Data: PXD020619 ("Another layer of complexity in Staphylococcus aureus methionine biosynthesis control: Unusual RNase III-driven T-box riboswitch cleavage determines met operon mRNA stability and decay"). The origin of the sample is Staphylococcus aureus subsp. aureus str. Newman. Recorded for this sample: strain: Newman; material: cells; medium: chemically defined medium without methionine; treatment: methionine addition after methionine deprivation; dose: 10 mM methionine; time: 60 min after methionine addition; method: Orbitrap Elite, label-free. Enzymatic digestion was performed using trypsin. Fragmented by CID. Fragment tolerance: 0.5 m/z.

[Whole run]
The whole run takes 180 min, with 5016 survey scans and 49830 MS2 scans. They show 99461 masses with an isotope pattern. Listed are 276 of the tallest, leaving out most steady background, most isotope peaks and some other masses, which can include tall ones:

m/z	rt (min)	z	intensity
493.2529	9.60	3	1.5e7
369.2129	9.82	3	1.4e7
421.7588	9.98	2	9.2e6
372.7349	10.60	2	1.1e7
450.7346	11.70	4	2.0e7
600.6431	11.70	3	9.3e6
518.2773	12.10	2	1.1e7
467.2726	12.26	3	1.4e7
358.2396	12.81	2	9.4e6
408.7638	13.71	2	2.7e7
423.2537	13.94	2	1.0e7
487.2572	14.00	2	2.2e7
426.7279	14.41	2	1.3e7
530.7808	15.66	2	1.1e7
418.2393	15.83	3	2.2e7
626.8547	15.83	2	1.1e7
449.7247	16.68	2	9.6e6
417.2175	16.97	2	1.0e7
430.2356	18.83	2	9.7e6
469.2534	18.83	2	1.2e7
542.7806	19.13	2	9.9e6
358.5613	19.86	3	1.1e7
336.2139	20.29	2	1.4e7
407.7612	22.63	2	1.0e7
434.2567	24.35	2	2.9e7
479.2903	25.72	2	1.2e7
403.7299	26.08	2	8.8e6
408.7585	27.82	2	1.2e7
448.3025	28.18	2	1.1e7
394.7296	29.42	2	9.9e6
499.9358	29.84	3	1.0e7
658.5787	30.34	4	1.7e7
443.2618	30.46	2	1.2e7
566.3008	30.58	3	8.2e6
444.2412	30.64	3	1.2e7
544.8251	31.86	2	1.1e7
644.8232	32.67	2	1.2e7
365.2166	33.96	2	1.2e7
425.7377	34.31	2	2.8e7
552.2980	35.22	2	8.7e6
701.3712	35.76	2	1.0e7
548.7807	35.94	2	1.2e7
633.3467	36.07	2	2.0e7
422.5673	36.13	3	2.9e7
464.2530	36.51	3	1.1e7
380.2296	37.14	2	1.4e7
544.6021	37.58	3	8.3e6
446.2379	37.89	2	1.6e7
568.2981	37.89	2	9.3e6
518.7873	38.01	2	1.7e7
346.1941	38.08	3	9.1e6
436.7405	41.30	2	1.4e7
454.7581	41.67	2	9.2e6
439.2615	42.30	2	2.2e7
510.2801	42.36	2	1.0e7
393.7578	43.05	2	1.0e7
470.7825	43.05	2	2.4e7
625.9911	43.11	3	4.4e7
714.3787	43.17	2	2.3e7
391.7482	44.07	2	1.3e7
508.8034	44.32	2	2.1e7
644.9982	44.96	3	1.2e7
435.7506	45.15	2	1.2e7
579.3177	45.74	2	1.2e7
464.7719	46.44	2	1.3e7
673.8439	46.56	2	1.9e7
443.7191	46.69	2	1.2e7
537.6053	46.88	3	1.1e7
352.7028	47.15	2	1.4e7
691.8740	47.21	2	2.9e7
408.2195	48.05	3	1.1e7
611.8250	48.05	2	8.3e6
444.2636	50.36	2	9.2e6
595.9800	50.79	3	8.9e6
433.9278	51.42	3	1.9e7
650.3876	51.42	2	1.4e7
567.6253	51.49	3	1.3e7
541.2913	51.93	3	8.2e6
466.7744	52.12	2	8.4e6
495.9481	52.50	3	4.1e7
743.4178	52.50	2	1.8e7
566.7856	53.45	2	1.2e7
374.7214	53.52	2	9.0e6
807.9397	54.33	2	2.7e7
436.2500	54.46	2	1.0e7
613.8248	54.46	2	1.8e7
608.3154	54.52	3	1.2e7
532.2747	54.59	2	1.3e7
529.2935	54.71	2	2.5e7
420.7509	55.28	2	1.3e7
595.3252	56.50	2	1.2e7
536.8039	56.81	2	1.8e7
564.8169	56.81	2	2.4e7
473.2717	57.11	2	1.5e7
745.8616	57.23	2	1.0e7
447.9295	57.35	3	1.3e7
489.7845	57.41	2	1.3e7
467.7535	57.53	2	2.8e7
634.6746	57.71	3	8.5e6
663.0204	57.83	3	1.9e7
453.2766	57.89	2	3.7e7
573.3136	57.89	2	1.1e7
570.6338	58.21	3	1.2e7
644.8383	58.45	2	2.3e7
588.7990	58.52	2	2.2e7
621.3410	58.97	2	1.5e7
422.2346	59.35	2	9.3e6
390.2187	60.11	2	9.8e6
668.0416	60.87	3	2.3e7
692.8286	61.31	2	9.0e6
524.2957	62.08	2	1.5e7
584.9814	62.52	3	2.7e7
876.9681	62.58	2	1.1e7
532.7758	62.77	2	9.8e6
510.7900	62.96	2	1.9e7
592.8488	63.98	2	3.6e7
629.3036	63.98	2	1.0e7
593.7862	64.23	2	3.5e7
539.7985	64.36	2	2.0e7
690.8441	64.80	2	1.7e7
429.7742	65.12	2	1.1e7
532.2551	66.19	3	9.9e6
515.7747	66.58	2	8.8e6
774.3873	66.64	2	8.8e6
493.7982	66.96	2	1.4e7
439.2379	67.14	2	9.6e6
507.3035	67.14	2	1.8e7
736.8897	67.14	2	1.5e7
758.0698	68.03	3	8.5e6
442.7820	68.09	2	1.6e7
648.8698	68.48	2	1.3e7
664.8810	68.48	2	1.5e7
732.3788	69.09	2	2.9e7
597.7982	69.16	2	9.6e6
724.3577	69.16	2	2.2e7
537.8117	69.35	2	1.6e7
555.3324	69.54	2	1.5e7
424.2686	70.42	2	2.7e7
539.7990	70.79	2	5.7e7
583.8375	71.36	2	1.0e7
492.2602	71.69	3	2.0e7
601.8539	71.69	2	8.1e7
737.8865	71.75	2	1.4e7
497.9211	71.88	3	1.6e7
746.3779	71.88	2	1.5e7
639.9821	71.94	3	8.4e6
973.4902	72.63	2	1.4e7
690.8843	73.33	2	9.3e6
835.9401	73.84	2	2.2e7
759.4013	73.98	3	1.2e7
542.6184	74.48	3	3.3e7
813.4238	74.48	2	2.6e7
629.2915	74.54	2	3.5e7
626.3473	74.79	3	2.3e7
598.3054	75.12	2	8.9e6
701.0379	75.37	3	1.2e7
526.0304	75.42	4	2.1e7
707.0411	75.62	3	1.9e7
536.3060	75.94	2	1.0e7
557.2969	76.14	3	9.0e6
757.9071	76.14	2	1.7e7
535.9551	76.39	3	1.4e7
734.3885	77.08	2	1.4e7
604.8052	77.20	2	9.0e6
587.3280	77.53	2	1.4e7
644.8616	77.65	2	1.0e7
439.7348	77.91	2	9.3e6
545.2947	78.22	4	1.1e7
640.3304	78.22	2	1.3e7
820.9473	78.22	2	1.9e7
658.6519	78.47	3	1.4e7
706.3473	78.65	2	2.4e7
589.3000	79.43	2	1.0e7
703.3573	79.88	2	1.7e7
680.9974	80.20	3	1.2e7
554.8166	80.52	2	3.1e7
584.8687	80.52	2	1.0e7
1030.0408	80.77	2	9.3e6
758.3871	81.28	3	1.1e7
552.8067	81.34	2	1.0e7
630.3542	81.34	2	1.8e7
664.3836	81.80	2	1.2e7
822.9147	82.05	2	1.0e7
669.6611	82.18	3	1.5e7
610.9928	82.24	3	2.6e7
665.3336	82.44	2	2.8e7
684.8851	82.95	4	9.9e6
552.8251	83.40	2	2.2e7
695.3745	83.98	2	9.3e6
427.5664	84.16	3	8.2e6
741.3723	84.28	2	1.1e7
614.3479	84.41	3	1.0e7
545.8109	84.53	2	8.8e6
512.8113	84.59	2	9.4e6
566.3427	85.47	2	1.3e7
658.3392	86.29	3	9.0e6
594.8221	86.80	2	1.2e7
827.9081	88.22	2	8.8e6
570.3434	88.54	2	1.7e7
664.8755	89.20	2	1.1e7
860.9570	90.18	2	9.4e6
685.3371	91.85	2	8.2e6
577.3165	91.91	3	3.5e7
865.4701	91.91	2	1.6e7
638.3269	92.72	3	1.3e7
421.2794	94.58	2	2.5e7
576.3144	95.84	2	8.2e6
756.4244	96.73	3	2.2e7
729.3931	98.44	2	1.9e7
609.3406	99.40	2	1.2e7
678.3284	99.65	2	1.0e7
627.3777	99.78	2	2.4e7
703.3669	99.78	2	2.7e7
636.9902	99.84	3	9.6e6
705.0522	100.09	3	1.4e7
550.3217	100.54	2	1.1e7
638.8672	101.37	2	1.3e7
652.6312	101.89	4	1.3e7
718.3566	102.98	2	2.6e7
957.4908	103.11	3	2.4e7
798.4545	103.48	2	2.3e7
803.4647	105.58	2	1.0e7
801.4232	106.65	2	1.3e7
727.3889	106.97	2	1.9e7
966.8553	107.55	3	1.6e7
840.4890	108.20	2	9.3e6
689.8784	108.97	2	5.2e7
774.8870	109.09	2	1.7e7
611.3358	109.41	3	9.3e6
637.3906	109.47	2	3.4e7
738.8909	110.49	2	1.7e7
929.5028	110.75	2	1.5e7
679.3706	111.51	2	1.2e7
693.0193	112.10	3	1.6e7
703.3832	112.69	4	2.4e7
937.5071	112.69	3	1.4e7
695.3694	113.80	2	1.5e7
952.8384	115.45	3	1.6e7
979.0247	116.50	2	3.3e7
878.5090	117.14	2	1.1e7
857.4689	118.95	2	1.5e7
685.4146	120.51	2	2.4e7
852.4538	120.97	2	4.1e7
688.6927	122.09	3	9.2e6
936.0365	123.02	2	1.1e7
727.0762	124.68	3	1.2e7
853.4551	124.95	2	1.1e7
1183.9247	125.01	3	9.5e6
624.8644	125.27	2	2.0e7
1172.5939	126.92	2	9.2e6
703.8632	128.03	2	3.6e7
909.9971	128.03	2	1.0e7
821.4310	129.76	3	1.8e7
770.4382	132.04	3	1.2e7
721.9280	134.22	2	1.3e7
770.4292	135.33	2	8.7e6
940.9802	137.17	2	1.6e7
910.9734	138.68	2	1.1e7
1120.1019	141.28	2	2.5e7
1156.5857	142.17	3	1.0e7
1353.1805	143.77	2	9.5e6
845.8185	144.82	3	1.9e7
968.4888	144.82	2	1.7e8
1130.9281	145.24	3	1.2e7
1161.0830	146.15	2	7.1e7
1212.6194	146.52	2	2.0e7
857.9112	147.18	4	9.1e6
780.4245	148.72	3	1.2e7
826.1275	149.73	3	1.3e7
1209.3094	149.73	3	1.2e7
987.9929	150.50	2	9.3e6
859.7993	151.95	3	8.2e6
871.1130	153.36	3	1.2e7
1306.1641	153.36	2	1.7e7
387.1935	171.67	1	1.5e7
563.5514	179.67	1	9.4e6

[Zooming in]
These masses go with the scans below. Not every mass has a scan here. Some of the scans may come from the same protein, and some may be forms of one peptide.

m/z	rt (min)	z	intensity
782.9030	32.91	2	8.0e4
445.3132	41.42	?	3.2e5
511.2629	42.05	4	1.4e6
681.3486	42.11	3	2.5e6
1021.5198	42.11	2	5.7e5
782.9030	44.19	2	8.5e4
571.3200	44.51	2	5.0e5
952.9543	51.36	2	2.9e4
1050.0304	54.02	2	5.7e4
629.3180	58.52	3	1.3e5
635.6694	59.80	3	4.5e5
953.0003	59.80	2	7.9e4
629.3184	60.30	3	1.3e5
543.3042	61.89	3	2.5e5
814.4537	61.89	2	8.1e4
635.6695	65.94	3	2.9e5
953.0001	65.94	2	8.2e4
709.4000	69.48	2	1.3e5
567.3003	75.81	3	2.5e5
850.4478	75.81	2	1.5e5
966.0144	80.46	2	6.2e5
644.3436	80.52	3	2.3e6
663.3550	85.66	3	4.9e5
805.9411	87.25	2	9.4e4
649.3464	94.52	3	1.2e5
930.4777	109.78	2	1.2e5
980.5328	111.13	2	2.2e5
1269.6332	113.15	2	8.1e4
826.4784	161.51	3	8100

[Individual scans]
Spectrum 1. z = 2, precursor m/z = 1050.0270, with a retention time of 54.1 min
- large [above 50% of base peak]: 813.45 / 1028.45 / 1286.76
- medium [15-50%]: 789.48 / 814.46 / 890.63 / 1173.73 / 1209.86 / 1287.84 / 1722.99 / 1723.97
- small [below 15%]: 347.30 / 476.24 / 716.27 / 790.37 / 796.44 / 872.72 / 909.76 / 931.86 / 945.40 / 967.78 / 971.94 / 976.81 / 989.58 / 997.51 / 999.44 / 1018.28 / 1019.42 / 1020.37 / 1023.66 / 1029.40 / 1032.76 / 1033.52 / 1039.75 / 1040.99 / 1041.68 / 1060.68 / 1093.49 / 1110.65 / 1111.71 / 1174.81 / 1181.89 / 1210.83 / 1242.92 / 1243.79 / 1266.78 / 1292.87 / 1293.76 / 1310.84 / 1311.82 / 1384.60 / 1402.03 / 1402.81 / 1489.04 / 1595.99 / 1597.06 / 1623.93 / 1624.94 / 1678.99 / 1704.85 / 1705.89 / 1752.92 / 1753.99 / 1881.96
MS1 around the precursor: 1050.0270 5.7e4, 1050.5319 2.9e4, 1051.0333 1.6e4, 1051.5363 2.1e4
Rank 1: (cam)-YRPHSDIIAVTPSEETAR, 70%
Protein: Pyruvate kinase (pyk, Q99TG5), if the peptide is right
Assigned peaks: b6 (813.45), y12 (1286.76), y12+i (1287.84), y16 (1722.99), y16+i (1723.97), b10 (1209.86), y11 (1173.73), b6+i (814.46), y7 (789.48), y8 (890.63), b8 (1039.75), y14 (1489.04), y10 (1060.68), b10+i (1210.83), b11-H2O (1292.87), y9 (989.58), b11 (1310.84), b15 (1752.92), y4 (476.24), b15+i (1753.99), y11+i (1174.81), b9 (1110.65), b6-NH3 (796.44), b14 (1623.93), y7+i (790.37), b9+i (1111.71), a14 (1595.99), b11+i (1311.82), y3 (347.30)

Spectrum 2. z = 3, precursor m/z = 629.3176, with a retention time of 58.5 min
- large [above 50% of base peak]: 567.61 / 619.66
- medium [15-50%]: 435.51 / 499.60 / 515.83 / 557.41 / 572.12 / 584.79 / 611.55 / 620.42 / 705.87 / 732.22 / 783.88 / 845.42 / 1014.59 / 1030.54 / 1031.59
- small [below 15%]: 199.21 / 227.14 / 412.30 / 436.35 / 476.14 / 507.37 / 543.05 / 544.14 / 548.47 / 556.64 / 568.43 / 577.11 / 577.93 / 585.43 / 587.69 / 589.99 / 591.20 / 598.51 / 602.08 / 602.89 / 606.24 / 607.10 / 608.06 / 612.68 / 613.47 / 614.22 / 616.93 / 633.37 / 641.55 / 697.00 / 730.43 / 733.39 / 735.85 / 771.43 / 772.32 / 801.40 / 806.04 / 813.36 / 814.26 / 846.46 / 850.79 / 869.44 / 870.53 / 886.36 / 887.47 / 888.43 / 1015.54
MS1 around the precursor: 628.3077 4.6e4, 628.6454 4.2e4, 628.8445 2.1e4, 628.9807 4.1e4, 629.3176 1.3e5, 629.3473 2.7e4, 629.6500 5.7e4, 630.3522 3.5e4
Rank 1: MQGVEIDDKHVEVMVR with an M+1 precursor, 70%; else GDM(ox)GVEIPPEKVPM(ox)VQK, 15%
More than one sequence is compatible with the scan.
Protein: DNA-directed RNA polymerase subunit beta' (rpoC, P60284), if the peptide is right
Assigned peaks (first sequence): y7^2 or b8-H2O^2 (435.51), y8^2 or b9-H2O^2 (499.60), y6 or b13-H2O^2 (732.22), b10^2 (577.11), y12^2 (735.85), y10^2 (614.22), y7 (869.44), y5 (633.37), y14^2 (813.36)

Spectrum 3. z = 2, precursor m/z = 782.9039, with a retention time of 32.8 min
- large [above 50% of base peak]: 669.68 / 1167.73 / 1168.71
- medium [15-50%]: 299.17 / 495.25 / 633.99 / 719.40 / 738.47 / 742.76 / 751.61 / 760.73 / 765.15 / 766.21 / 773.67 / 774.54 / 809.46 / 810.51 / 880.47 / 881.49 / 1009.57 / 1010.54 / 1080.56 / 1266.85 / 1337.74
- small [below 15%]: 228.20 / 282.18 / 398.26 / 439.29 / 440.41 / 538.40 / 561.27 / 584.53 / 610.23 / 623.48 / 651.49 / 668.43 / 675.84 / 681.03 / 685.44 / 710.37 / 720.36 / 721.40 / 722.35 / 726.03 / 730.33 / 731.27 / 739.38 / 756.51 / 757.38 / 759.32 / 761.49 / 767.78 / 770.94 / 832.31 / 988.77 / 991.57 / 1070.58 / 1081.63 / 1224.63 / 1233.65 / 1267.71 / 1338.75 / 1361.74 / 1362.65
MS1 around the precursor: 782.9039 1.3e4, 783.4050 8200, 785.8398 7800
Rank 1: no peptide assigned

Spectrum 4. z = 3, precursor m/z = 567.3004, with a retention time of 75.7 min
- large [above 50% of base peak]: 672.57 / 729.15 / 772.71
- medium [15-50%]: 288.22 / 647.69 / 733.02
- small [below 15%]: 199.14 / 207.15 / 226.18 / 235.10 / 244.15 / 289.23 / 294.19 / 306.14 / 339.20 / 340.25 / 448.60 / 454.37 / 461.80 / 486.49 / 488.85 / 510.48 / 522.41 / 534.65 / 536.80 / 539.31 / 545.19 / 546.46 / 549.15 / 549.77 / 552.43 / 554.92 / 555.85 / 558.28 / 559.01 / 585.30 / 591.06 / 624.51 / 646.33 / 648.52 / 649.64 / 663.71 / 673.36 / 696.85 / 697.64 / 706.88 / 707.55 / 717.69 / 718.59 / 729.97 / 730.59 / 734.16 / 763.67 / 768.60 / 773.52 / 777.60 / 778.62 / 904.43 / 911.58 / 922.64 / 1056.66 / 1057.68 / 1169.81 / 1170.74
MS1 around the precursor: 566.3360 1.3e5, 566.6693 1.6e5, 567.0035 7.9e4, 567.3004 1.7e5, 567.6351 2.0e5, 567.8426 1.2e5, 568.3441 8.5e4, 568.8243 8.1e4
Rank 1: (cam)-VSLPGITEKDAEDIR, 85%
Protein: Pyruvate kinase (pyk, Q99TG5)
Assigned peaks: y12^2 (672.57), y13^2 (729.15), y14^2 (772.71), y2 (288.22), b3-H2O (339.20), b2-H2O (226.18), b13^2 (706.88), b2 (244.15), b4 (454.37)

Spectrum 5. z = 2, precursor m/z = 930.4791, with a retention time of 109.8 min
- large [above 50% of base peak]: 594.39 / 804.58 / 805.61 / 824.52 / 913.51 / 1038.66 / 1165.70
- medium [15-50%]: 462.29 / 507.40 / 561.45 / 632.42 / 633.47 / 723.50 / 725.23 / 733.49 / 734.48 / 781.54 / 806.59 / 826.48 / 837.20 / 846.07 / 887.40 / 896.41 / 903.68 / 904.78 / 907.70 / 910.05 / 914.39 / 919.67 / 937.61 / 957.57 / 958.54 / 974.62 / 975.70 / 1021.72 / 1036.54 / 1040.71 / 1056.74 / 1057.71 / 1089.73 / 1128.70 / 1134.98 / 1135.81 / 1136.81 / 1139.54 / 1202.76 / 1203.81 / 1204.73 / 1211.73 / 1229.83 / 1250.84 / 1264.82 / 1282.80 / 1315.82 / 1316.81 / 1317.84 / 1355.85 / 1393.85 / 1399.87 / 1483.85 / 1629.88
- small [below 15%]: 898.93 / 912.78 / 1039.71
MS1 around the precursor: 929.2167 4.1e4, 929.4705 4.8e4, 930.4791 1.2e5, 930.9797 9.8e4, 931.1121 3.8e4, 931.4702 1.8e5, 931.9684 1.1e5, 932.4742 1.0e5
Rank 1: (cam)-STDALLNNAVATAVETGR, 55%; else STD(cam)ALLNNAVATAVETGR, 5%
The peaks do not settle the modification site.
Protein: Pyruvate kinase (pyk, Q99TG5), if the peptide is right
Assigned peaks (first sequence): y8 (804.58), b10-H2O (1038.66), y7 (733.49), y4 (462.29), y9 (903.68), y12 (1202.76), y6 (632.42), y13 (1315.82), b10 (1056.74), b9 (957.57), b13-NH3 (1282.80), y10 (974.62), y5 (561.45), y10+i (975.70), b12-NH3 (1211.73), b10-H2O+i (1039.71)

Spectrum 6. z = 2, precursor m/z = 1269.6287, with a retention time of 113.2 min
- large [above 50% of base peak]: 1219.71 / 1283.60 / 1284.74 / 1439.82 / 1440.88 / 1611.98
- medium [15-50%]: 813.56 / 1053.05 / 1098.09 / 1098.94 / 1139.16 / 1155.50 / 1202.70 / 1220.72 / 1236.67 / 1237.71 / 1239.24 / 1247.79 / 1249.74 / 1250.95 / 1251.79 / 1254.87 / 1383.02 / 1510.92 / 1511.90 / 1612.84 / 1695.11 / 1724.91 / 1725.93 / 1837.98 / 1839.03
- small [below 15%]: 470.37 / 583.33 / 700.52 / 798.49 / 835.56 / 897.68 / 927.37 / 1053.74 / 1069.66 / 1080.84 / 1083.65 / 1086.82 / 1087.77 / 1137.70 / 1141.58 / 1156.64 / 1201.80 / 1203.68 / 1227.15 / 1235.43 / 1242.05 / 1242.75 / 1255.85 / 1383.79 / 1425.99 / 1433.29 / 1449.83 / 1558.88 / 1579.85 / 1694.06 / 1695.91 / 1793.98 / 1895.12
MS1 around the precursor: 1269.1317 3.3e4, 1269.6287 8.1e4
Rank 1: VSN(deam)GDLIIITAGVPTGETGTTNM(ox)MK with an M+1 precursor, 90%
Protein: Pyruvate kinase (pyk, Q99TG5)
Assigned peaks: y12 (1283.60), y14 (1439.82), y24^2 (1219.71), y16 (1611.98), y12+i (1284.74), y14+i (1440.88), y17 (1724.91), y16+i (1612.84), y17+i (1725.93), b13 (1254.87), y15 (1510.92), y18 (1837.98), b8 (813.56), y15+i (1511.90), y13 (1383.02), b13+i (1255.85), y7 (798.49), b7 (700.52), b12-H2O (1137.70), b11-H2O (1080.84)

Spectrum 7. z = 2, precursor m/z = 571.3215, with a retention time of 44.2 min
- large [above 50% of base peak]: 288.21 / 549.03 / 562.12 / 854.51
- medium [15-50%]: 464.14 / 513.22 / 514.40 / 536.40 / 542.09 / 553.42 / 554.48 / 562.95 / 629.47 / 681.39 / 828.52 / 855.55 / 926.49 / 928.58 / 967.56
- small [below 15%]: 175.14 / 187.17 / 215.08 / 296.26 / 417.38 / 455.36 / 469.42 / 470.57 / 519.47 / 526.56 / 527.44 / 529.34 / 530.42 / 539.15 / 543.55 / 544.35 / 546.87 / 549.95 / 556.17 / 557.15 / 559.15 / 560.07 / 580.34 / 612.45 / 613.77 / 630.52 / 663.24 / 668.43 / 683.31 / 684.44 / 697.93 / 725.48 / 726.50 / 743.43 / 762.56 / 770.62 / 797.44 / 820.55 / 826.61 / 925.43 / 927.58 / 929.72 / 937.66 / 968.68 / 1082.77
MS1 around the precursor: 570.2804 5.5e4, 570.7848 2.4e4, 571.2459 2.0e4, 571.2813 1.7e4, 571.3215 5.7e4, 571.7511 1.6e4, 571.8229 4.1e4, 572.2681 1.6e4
Rank 1: (cam)-RPSDVLEIR, 80%
Protein: Pyruvate kinase (pyk, Q99TG5), if the peptide is right
Assigned peaks: b7 (854.51), precursor-H2O^2 (562.12), y2 (288.21), b4 (513.22), y5 (629.47), b7+i (855.55), y8 (928.58), b8 (967.56), b4+i (514.40), b6 (725.48), y5+i (630.52), y1 (175.14), y8+i (929.72), y3 (417.38), b8+i (968.68), y4 (530.42)

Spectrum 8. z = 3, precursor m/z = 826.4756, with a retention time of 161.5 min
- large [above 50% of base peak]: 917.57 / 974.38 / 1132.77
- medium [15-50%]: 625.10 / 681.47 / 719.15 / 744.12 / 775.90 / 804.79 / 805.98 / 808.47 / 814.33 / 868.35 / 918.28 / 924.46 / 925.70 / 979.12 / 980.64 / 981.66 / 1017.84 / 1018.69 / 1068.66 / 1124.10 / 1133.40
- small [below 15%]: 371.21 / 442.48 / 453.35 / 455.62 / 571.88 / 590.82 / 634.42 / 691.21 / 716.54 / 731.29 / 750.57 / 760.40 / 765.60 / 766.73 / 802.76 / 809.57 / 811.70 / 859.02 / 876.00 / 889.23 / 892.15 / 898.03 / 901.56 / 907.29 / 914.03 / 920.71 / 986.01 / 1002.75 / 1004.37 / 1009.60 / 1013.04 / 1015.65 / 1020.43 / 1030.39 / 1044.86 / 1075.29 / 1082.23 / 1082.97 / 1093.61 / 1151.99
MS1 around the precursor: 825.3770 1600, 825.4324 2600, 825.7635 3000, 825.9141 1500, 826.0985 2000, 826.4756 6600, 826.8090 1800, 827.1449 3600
Rank 1: LVETSLVNAIGISVAHTALN(deam)LNVK, 50%; else LVETSLVNAIGISVAHTALNLN(deam)VK, 40%
The peaks do not settle the modification site.
Protein: Pyruvate kinase (pyk, Q99TG5)
Assigned peaks (first sequence): y19^2 (974.38), y17^2 (868.35), y22^2 (1133.40), y21^2 (1068.66), y18^2 (918.28), y20^2 (1017.84), y15^2 (775.90), y13^2 (691.21), y12^2 (634.42), y16^2 (811.70), b18^2 (889.23)

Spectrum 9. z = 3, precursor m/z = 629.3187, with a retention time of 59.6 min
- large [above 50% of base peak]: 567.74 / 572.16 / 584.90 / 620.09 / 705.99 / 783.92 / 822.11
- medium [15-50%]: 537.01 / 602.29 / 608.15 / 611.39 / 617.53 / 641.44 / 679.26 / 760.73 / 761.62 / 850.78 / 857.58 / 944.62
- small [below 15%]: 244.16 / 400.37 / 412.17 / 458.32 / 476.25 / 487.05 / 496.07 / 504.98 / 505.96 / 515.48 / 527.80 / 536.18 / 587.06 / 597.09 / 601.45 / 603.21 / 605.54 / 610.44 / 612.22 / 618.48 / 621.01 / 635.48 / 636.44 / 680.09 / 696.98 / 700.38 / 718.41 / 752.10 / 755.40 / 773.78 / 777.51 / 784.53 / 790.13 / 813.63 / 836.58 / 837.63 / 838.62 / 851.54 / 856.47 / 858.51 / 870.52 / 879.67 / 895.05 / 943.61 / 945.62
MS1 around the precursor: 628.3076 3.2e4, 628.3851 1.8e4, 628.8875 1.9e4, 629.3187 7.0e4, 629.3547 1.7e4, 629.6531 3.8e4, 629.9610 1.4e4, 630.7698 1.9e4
Rank 1: GDM(ox)GVEIPPEKVPM(ox)VQK, 99%
Protein: Pyruvate kinase (pyk, Q99TG5)
Assigned peaks: y12^2 (705.99), y10^2 (584.90), y15^3 (572.16), y14^2 (783.92), y15^2 (857.58), y11^2 (641.44), b5 (476.25), y13^2 (755.40), b7 (718.41), y9^2 (536.18), y16^3 (610.44), b16^2 (870.52), b5-H2O (458.32)

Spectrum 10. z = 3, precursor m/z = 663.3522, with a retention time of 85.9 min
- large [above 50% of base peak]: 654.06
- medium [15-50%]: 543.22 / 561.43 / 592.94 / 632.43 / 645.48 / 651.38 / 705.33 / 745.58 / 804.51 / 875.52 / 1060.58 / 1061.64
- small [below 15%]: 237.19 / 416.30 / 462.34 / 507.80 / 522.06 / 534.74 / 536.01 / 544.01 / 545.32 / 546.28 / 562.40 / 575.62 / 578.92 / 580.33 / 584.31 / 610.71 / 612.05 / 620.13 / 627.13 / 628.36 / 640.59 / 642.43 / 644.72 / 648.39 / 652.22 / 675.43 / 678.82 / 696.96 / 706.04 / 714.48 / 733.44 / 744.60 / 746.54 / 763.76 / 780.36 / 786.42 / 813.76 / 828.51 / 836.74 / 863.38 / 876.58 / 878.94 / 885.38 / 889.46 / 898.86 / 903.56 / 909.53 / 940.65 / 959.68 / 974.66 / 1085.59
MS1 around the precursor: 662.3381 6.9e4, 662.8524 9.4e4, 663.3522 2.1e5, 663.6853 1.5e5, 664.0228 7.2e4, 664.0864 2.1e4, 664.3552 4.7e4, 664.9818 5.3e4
Rank 1: (cam)-KSTDALLNNAVATAVETGR, 40%; else K(cam)STDALLNNAVATAVETGR, 20%; else KSTD(cam)ALLNNAVATAVETGR, 10%
The peaks do not settle the modification site.
Protein: Pyruvate kinase (pyk, Q99TG5), if the peptide is right
Assigned peaks (first sequence): b10^2 (543.22), y6 (632.43), y5 (561.43), y8 (804.51), b11^2 or y12-H2O^2 (592.94), a6 (645.48), b7 (786.42), b17^2 (878.94), y7 (733.44), b12^2 (628.36), y4 (462.34), b10 (1085.59), b14^2 (714.48), y11-H2O^2 (536.01), y5+i (562.40), y9 (903.56), b16^2 (828.51), b9^2 (507.80), y10 (974.66)

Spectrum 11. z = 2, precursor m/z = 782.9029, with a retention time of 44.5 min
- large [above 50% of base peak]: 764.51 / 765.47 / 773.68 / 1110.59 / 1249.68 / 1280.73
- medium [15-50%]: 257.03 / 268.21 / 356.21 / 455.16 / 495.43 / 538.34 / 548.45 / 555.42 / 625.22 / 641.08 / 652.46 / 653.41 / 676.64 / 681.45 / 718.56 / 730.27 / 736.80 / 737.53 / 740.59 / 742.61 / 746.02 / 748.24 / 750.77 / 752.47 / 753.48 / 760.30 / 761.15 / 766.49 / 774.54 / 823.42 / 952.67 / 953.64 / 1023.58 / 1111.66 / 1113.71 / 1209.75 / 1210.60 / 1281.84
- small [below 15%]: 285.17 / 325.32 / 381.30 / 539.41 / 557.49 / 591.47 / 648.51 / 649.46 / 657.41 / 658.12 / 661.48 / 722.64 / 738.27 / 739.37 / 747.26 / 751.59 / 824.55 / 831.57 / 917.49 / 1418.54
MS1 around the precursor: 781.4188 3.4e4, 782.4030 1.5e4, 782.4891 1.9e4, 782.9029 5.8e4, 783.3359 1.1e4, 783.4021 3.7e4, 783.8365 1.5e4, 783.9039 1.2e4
Rank 1: (cam)-NIAVSAEAAQDYKK, 55%
Protein: Pyruvate kinase (pyk, Q99TG5), if the peptide is right
Assigned peaks: y12 (1280.73), y10 (1110.59), precursor-H2O^2 (773.68), y12+i (1281.84), y6 (752.47), y10+i (1111.66), y11 (1209.75), b3 (356.21), y8 (952.67), y7 (823.42), b2-NH3 (268.21), y11+i (1210.60), y9 (1023.58), y8+i (953.64), y12^2 (641.08), y5 (681.45), y6+i (753.48), b2 (285.17), y7+i (824.55)

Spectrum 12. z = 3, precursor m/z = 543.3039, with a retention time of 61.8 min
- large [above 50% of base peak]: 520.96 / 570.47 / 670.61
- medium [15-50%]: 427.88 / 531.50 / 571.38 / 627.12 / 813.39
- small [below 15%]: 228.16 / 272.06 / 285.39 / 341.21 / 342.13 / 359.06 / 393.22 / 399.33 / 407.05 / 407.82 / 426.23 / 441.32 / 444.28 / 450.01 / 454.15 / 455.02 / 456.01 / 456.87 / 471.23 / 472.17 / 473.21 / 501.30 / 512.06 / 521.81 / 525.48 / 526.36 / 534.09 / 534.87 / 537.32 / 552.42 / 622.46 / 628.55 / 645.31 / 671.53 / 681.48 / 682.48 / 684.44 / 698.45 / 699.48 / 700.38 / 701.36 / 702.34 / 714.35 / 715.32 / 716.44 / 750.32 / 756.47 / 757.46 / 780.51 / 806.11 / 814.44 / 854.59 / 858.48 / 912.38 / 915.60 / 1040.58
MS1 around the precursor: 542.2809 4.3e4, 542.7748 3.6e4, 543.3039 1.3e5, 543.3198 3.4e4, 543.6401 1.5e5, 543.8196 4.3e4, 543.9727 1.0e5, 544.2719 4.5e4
Rank 1: QC(cam)SIVWGVQPVVKK, 99%
Protein: Pyruvate kinase (pyk, Q99TG5)
Assigned peaks: y5 or y10^2 (570.47), y12^2 (670.61), y9^2 (520.96), y8^2 (427.88), y11^2 (627.12), b7-H2O (813.39), precursor-H2O^3 (537.32), b8-H2O^2 (456.87), b4-NH3 (472.17), y6 (698.45), b7-H2O^2 (407.05), b7-H2O+i (814.44), y6-NH3 (681.48), b4-H2O (471.23), y6+i (699.48), y5-H2O (552.42), y8 (854.59), b3-NH3 (359.06), b2-NH3 (272.06), y7^2 (399.33), y6-NH3+i (682.48)

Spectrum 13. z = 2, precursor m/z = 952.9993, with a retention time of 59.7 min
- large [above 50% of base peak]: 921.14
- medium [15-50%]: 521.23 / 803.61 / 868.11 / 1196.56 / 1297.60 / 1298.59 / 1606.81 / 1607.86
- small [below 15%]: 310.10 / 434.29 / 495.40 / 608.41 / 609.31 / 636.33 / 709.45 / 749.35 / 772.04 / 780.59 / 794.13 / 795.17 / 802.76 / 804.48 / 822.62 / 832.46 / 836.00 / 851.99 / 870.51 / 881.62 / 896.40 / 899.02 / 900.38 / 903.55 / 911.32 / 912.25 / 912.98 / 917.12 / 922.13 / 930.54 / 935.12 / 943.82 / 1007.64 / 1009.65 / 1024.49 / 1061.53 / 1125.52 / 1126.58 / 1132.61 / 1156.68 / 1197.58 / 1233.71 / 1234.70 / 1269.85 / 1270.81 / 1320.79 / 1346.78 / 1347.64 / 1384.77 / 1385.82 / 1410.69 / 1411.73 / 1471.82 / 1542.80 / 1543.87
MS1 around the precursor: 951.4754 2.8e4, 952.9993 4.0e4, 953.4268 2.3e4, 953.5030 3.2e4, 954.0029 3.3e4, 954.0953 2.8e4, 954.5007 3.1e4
Rank 1: LGKPVITATQM(ox)LDSMQR, 99%
Protein: Pyruvate kinase (pyk, Q99TG5)
Assigned peaks: y11 (1297.60), y14 (1606.81), y4 (521.23), y15^2 (868.11), y14+i (1607.86), y10 (1196.56), y11+i (1298.59), y9 (1125.52), b13 (1384.77), y12 (1410.69), b6 (608.41), b8 (780.59), y6 (749.35), y9+i (1126.58), y10+i (1197.58), y7 (896.40), y12+i (1411.73), y8 (1024.49), b5 (495.40), b9 (881.62), b7 (709.45), b10 (1009.65), b13+i (1385.82), y5 (636.33), y3 (434.29), b11 (1156.68), b6+i (609.31), b14 (1471.82), b12 (1269.85), b12+i (1270.81)

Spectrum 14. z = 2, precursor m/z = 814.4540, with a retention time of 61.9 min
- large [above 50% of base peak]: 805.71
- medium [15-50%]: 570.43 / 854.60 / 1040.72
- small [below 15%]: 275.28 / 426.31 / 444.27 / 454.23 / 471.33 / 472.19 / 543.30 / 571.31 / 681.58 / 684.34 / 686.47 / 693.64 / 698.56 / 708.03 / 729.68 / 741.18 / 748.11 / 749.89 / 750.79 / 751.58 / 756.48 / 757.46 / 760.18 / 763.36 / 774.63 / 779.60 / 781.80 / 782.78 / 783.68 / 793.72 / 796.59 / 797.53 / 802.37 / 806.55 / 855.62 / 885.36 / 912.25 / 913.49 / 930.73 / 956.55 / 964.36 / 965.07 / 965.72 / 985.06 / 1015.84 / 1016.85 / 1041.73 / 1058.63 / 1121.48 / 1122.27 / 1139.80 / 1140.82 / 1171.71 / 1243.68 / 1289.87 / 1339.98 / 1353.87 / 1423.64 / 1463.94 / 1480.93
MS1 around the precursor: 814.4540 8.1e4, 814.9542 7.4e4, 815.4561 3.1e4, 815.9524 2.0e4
Rank 1: QC(cam)SIVWGVQPVVKK, 99%
Protein: Pyruvate kinase (pyk, Q99TG5)
Assigned peaks: precursor-H2O^2 (805.71), y9 (1040.72), y8 (854.60), y5 (570.43), y10 (1139.80), b6-NH3 (757.46), b4-NH3 (472.19), y9+i (1041.73), b8-NH3 (913.49), y12 (1339.98), y6-NH3 (681.58), y6 (698.56), b4-H2O (471.33), y10+i (1140.82), b9 (1058.63), y7-H2O (779.60), y2 (275.28), b6-H2O (756.48), b12 (1353.87), y8+i (855.62), b13-H2O (1463.94)

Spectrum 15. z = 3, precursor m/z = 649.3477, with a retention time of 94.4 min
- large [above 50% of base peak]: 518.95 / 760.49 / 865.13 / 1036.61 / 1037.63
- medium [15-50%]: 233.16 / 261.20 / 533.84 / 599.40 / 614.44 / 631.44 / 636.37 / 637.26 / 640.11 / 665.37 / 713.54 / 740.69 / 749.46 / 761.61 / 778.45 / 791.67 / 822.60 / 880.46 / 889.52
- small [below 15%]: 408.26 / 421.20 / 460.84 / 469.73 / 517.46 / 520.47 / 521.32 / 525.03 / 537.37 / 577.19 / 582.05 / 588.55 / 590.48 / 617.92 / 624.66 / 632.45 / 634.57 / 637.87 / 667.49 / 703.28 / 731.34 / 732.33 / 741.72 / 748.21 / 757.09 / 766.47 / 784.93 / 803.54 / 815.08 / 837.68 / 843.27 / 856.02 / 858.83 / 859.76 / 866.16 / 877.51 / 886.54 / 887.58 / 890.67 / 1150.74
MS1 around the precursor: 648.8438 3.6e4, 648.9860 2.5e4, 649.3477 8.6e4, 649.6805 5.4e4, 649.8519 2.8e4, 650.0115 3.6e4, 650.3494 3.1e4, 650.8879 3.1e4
Against scan 13, this peptide measures about 41.04 Da heavier. Recurring here: scan 13's y4, y5 and y6.
Rank 1: (cam)-LGKPVITATQMLDSMQR, 60%; else LGK(cam)PVITATQMLDSMQR, 5%
The peaks do not settle the modification site.
Protein: Pyruvate kinase (pyk, Q99TG5), if the peptide is right
Assigned peaks (first sequence): b10^2 (533.84), y6 (749.46), y5 (636.37), b11^2 (599.40), y7 (880.46), b13^2 (713.54), b15^2 (822.60), y4^2 (261.20), b6 (665.37), b16^2 (886.54), b10-H2O^2 (525.03), b14^2 (757.09), y4 (521.32), y6-H2O (731.34), b9^2 (469.73), b8 (837.68), b7 (766.47)

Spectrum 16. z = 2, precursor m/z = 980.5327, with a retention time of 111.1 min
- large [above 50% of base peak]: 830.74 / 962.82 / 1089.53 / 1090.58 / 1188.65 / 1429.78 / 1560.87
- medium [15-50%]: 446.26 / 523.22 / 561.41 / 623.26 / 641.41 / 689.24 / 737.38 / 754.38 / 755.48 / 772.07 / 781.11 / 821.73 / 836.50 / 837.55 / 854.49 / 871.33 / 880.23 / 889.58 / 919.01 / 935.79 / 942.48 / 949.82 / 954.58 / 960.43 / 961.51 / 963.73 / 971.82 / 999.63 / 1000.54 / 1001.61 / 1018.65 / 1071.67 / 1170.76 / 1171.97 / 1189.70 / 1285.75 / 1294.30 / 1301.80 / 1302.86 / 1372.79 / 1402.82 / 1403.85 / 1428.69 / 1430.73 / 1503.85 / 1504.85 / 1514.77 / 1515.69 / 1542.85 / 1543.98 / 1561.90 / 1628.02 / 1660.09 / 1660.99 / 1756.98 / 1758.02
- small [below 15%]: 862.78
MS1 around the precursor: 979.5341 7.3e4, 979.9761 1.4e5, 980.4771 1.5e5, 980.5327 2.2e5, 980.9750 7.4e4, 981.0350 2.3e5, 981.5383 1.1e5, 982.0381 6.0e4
Rank 1: (cam)-GSVVGTTLVAETVKDLEGK, 55%
Protein: Pyruvate kinase (pyk, Q99TG5), if the peptide is right
Assigned peaks: y11 (1188.65), y10 (1089.53), y10+i (1090.58), y15 (1560.87), y16^2 (830.74), y11+i (1189.70), y12 (1301.80), y15^2 (781.11), y9 (1018.65), y15+i (1561.90), y4 (446.26), precursor-H2O^2 (971.82), y13 (1402.82), y8 (889.58), b15 (1514.77), y17^2 (880.23), b8-H2O (754.38), b17 (1756.98), b11 (1071.67), y12+i (1302.86), y13+i (1403.85), b15+i (1515.69), y15-H2O (1542.85), b17+i (1758.02), y15-H2O^2 (772.07), b7-H2O (641.41), b8-H2O+i (755.48), y14 (1503.85), b10 (942.48), y5 (561.41), b16 (1628.02), y14+i (1504.85), y15-H2O+i (1543.98), y16 (1660.09), y16+i (1660.99)

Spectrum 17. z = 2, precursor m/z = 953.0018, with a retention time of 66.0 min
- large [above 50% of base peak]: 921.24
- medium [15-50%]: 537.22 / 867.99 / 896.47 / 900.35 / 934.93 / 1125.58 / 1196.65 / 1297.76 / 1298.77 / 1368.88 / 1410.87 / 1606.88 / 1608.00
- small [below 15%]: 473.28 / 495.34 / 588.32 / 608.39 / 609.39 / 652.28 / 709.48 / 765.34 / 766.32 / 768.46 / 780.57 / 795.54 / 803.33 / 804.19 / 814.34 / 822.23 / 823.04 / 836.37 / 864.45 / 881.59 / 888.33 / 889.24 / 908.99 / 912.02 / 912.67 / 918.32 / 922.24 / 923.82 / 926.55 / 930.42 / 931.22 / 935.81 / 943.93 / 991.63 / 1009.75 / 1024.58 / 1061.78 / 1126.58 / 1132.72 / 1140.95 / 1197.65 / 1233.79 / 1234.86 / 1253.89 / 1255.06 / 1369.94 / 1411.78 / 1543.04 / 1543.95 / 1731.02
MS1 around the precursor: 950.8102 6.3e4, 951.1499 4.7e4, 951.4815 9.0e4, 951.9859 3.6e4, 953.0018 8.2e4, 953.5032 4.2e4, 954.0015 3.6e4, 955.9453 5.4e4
The same precursor as scan 13, but 6 min later. A modification may sit on another residue here, which would move the fragments between the two sites. Recurring here: that scan's y7, y8, y9, y10, y11, y12, y14 and y15^2.
Rank 1: LGKPVITATQMLDSM(ox)QR, 99%
Protein: Pyruvate kinase (pyk, Q99TG5)
Assigned peaks: y14 (1606.88), y11 (1297.76), b13 (1368.88), y10 (1196.65), y4 (537.22), y9 (1125.58), y12 (1410.87), y7 (896.47), y14+i (1608.00), y15^2 (867.99), y11+i (1298.77), b6 (608.39), b12 (1253.89), y14^2 (804.19), y10+i (1197.65), y5 (652.28), y6 (765.34), b8 (780.57), y12+i (1411.78), b13+i (1369.94), y8 (1024.58), y9+i (1126.58), b9-NH3 (864.45), b9 (881.59), b7 (709.48), b5 (495.34), b11 (1140.95), y6+i (766.32), b6+i (609.39), b10 (1009.75), b12+i (1255.06), b16 (1731.02), b10-H2O (991.63)

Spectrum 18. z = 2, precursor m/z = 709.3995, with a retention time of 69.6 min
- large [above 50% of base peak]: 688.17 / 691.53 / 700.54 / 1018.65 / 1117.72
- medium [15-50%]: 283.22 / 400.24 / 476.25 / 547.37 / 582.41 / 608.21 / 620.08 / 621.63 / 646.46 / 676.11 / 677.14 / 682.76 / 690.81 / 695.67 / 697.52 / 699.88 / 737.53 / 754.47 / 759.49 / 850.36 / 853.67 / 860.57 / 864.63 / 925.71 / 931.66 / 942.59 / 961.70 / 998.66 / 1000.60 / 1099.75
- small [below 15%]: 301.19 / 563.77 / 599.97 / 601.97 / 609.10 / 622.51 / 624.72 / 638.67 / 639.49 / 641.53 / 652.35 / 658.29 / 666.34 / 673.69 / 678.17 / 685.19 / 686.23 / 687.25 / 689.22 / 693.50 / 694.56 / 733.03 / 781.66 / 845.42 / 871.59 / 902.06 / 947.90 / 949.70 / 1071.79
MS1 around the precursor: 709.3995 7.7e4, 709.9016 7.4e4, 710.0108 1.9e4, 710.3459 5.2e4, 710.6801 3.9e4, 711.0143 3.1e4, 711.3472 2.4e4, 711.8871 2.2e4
Rank 1: (cam)-GSVVGTTLVAETVK, 80%
Protein: Pyruvate kinase (pyk, Q99TG5), if the peptide is right
Assigned peaks: y10 (1018.65), precursor-H2O^2 (700.54), y11 (1117.72), y7 (759.49), y4 (476.25), y6 (646.46), y5 (547.37), b10 (942.59), y10-H2O (1000.60), y8 (860.57), y9 (961.70), b3-H2O (283.22), b4 (400.24), b8-H2O (754.47), b9 (871.59), b3 (301.19)

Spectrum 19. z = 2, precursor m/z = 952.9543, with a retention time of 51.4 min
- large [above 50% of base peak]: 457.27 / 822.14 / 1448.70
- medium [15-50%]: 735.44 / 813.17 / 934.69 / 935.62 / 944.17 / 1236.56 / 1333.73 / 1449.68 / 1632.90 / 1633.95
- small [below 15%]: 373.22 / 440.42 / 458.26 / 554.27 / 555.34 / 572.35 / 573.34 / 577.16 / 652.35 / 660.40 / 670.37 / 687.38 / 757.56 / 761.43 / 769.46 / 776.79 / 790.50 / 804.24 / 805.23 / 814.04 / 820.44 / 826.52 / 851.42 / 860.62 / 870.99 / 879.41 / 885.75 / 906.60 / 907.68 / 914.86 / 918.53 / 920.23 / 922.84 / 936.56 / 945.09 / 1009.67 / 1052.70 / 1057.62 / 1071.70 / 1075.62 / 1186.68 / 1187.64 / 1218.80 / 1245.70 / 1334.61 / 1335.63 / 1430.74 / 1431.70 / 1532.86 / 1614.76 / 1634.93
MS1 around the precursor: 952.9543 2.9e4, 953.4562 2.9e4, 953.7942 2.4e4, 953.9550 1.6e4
Rank 1: (cam)-GNEVIVSM(ox)NEVEGTPEK, 30%
Protein: Pyruvate kinase (pyk, Q99TG5), if the peptide is right
Assigned peaks: y13 (1448.70), b4 (457.27), y13+i (1449.68), precursor-H2O^2 (944.17), y11 (1236.56), b4+i (458.26), y13-H2O (1430.74), b6-NH3 (652.35), y3 (373.22), y6 (660.40), b14 (1532.86), b11 (1245.70)

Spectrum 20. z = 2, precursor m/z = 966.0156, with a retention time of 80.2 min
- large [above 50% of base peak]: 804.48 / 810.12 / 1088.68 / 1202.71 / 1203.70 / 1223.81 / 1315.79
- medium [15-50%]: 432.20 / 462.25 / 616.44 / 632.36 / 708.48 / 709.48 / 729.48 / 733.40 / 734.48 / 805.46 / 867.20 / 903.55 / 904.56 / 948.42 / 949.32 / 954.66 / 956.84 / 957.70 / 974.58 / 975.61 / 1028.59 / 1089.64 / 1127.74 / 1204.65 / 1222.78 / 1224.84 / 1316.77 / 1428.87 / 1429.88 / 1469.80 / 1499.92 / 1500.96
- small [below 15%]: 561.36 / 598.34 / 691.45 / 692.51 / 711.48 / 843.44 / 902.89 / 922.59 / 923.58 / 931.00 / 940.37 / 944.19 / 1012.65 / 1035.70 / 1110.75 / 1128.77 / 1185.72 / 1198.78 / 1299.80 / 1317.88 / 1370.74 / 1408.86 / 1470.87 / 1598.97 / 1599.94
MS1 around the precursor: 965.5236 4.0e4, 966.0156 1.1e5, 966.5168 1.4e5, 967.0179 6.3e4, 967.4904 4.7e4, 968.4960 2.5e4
Rank 1: KSTDALLNNAVATAVETGR, 99%
Protein: Pyruvate kinase (pyk, Q99TG5)
Assigned peaks: y12 (1202.71), y8 (804.48), y13 (1315.79), y11 (1088.68), y12+i (1203.70), y13+i (1316.77), y15 (1499.92), y9 (903.55), y7 (733.40), y15+i (1500.96), b11 (1127.74), y14 (1428.87), y6 (632.36), y8+i (805.46), b7 (729.48), y10 (974.58), y4 (462.25), b6 (616.44), b4 (432.20), y10+i (975.61), y9+i (904.56), y14+i (1429.88), y11+i (1089.64), b15 (1469.80), b10 (1028.59), y7+i (734.48), y5 (561.36), b13 (1299.80), b8 (843.44), b16 (1598.97), b15+i (1470.87), b11+i (1128.77), b12 (1198.78), b6-H2O (598.34), b16+i (1599.94), b7-H2O (711.48), b14 (1370.74), b11-NH3 (1110.75)

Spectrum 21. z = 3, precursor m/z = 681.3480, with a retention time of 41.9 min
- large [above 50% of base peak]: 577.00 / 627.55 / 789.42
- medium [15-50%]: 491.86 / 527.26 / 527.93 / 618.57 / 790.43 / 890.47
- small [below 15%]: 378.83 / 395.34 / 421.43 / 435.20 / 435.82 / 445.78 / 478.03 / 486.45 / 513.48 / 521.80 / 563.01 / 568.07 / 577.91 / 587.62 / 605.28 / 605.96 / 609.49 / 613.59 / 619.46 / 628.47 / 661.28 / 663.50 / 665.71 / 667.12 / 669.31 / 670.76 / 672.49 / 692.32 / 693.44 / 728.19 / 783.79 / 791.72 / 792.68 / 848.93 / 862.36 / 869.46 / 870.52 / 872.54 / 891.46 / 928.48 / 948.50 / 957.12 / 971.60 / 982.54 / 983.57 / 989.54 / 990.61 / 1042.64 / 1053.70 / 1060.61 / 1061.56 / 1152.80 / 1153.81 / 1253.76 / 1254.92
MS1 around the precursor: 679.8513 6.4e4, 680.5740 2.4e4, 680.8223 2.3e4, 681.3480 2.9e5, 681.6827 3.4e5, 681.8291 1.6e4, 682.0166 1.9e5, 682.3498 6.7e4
Rank 1: YRPHSDIIAVTPSEETAR, 99%
Protein: Pyruvate kinase (pyk, Q99TG5)
Assigned peaks: b11^2 (627.55), y7 (789.42), b10^2 (577.00), b9^2 (527.26), y8 (890.47), b11-H2O^2 (618.57), b8^2 (491.86), y7+i (790.43), y8+i (891.46), b7^2 (435.20), y9 (989.54), y7^2 (395.34), y8^2 (445.78), y10 (1060.61), b8 (982.54), b9 (1053.70), b7 (869.46), y5 (605.28), y6 (692.32), y9+i (990.61), b11 (1253.76), b10 (1152.80), y10+i (1061.56), b8+i (983.57), b11+i (1254.92), y6+i (693.44), b10+i (1153.81), b7+i (870.52)

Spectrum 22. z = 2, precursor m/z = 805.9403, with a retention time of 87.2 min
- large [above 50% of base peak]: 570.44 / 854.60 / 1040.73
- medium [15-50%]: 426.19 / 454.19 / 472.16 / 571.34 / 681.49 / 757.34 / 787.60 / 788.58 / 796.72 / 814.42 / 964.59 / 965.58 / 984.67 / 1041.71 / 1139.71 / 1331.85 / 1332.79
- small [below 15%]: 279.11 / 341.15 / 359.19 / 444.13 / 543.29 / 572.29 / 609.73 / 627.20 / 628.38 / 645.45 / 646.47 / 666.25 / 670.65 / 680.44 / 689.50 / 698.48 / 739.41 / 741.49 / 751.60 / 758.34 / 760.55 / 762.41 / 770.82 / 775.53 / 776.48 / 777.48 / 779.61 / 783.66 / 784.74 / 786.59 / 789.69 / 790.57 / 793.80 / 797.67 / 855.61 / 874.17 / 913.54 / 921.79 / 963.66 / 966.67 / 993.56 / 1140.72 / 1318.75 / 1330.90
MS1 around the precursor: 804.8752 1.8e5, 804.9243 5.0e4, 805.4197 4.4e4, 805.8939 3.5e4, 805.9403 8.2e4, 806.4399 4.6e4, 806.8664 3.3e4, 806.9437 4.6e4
Compared with scan 12, the neutral mass is about 17.02 Da lighter. The peaks in common include scan 12's y6, y8 and y12^2.
Rank 1: (pyro)-QC(cam)SIVWGVQPVVKK, 99%
Protein: Pyruvate kinase (pyk, Q99TG5)
Assigned peaks: y9 (1040.73), y8 (854.60), y5 (570.44), b4 (472.16), b6 (757.34), b4-H2O (454.19), y10 (1139.71), y9+i (1041.71), b7 (814.42), y6-NH3 (681.49), y13-H2O^2 (741.49), y6 (698.48), y8+i (855.61), b12-H2O (1318.75), b3 (359.19), b8 (913.54), b6+i (758.34), b3-H2O (341.15), y6-H2O (680.44), a5 (543.29), b6-H2O (739.41), y10+i (1140.72), y12^2 (670.65), y7-H2O (779.61)

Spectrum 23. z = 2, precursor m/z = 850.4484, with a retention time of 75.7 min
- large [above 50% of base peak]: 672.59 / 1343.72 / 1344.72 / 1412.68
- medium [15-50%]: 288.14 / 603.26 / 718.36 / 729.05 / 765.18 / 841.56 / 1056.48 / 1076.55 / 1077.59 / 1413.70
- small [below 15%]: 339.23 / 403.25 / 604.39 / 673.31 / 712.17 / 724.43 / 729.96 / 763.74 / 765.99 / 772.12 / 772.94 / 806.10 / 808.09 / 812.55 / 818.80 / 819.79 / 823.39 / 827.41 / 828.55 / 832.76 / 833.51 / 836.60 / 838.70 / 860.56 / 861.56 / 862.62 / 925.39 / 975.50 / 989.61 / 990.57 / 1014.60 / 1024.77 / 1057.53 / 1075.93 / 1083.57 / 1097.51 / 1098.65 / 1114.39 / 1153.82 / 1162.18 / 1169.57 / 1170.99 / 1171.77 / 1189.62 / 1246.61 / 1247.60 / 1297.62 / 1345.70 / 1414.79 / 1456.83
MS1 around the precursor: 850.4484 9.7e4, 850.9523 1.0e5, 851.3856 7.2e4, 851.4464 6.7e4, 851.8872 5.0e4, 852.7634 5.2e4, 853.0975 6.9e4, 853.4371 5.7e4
Same neutral mass as scan 4, at another charge and at about the same time. The peaks in common include scan 4's y2, y12^2 and y13^2.
Rank 1: (cam)-VSLPGITEKDAEDIR, 85%
Protein: Pyruvate kinase (pyk, Q99TG5)
Assigned peaks: y12^2 (672.59), y12 (1343.72), b13 (1412.68), y12+i (1344.72), y2 (288.14), y13^2 (729.05), b13+i (1413.70), y9 (1076.55), precursor-H2O^2 (841.56), y5 (603.26), y6 (718.36), y9+i (1077.59), b10 (1097.51), y8 (975.50), b3-H2O (339.23), y13 (1456.83), b10+i (1098.65), y5+i (604.39), b8-H2O (836.60), y10 (1189.62), b12 (1297.62), y3 (403.25), y11 (1246.61), y11+i (1247.60)

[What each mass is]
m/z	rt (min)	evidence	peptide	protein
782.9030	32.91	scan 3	unassigned	-
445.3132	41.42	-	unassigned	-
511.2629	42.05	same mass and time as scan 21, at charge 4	YRPHSDIIAVTPSEETAR	pyk
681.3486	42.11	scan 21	YRPHSDIIAVTPSEETAR	pyk
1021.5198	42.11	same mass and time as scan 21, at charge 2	YRPHSDIIAVTPSEETAR	pyk
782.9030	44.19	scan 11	(cam)-NIAVSAEAAQDYKK (uncertain)	pyk, if the peptide is right
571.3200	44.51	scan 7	(cam)-RPSDVLEIR (uncertain)	pyk, if the peptide is right
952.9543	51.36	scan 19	(cam)-GNEVIVSM(ox)NEVEGTPEK (only a guess)	pyk, if the peptide is right
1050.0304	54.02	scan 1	(cam)-YRPHSDIIAVTPSEETAR (uncertain)	pyk, if the peptide is right
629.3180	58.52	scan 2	MQGVEIDDKHVEVMVR with an M+1 precursor (uncertain)	rpoC, if the peptide is right
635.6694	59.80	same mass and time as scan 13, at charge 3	LGKPVITATQM(ox)LDSMQR	pyk
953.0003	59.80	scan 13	LGKPVITATQM(ox)LDSMQR	pyk
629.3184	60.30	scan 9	GDM(ox)GVEIPPEKVPM(ox)VQK	pyk
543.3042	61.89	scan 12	QC(cam)SIVWGVQPVVKK	pyk
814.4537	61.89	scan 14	QC(cam)SIVWGVQPVVKK	pyk
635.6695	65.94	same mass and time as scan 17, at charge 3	LGKPVITATQMLDSM(ox)QR	pyk
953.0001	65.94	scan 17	LGKPVITATQMLDSM(ox)QR	pyk
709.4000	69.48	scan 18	(cam)-GSVVGTTLVAETVK (uncertain)	pyk, if the peptide is right
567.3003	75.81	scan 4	(cam)-VSLPGITEKDAEDIR	pyk
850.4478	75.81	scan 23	(cam)-VSLPGITEKDAEDIR	pyk
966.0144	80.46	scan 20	KSTDALLNNAVATAVETGR	pyk
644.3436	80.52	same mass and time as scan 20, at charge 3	KSTDALLNNAVATAVETGR	pyk
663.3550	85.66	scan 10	(cam)-KSTDALLNNAVATAVETGR (only a guess)	pyk, if the peptide is right
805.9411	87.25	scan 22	(pyro)-QC(cam)SIVWGVQPVVKK	pyk
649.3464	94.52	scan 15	(cam)-LGKPVITATQMLDSMQR (uncertain)	pyk, if the peptide is right
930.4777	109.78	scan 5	(cam)-STDALLNNAVATAVETGR (uncertain)	pyk, if the peptide is right
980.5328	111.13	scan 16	(cam)-GSVVGTTLVAETVKDLEGK (uncertain)	pyk, if the peptide is right
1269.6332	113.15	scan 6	VSN(deam)GDLIIITAGVPTGETGTTNM(ox)MK with an M+1 precursor	pyk
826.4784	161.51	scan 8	LVETSLVNAIGISVAHTALN(deam)LNVK (site uncertain)	pyk

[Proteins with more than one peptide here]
- Scans 4, 6, 8, 9, 12, 13, 14, 17, 20, 21, 22 and 23: 8 peptides of Pyruvate kinase (pyk, Q99TG5). These scans cover residues 165-179, 244-260, 269-285, 350-373, 391-422 and 425-468 of its 585 residues. Scans 1, 5, 7, 10, 11, 15, 16, 18 and 19 may belong here too.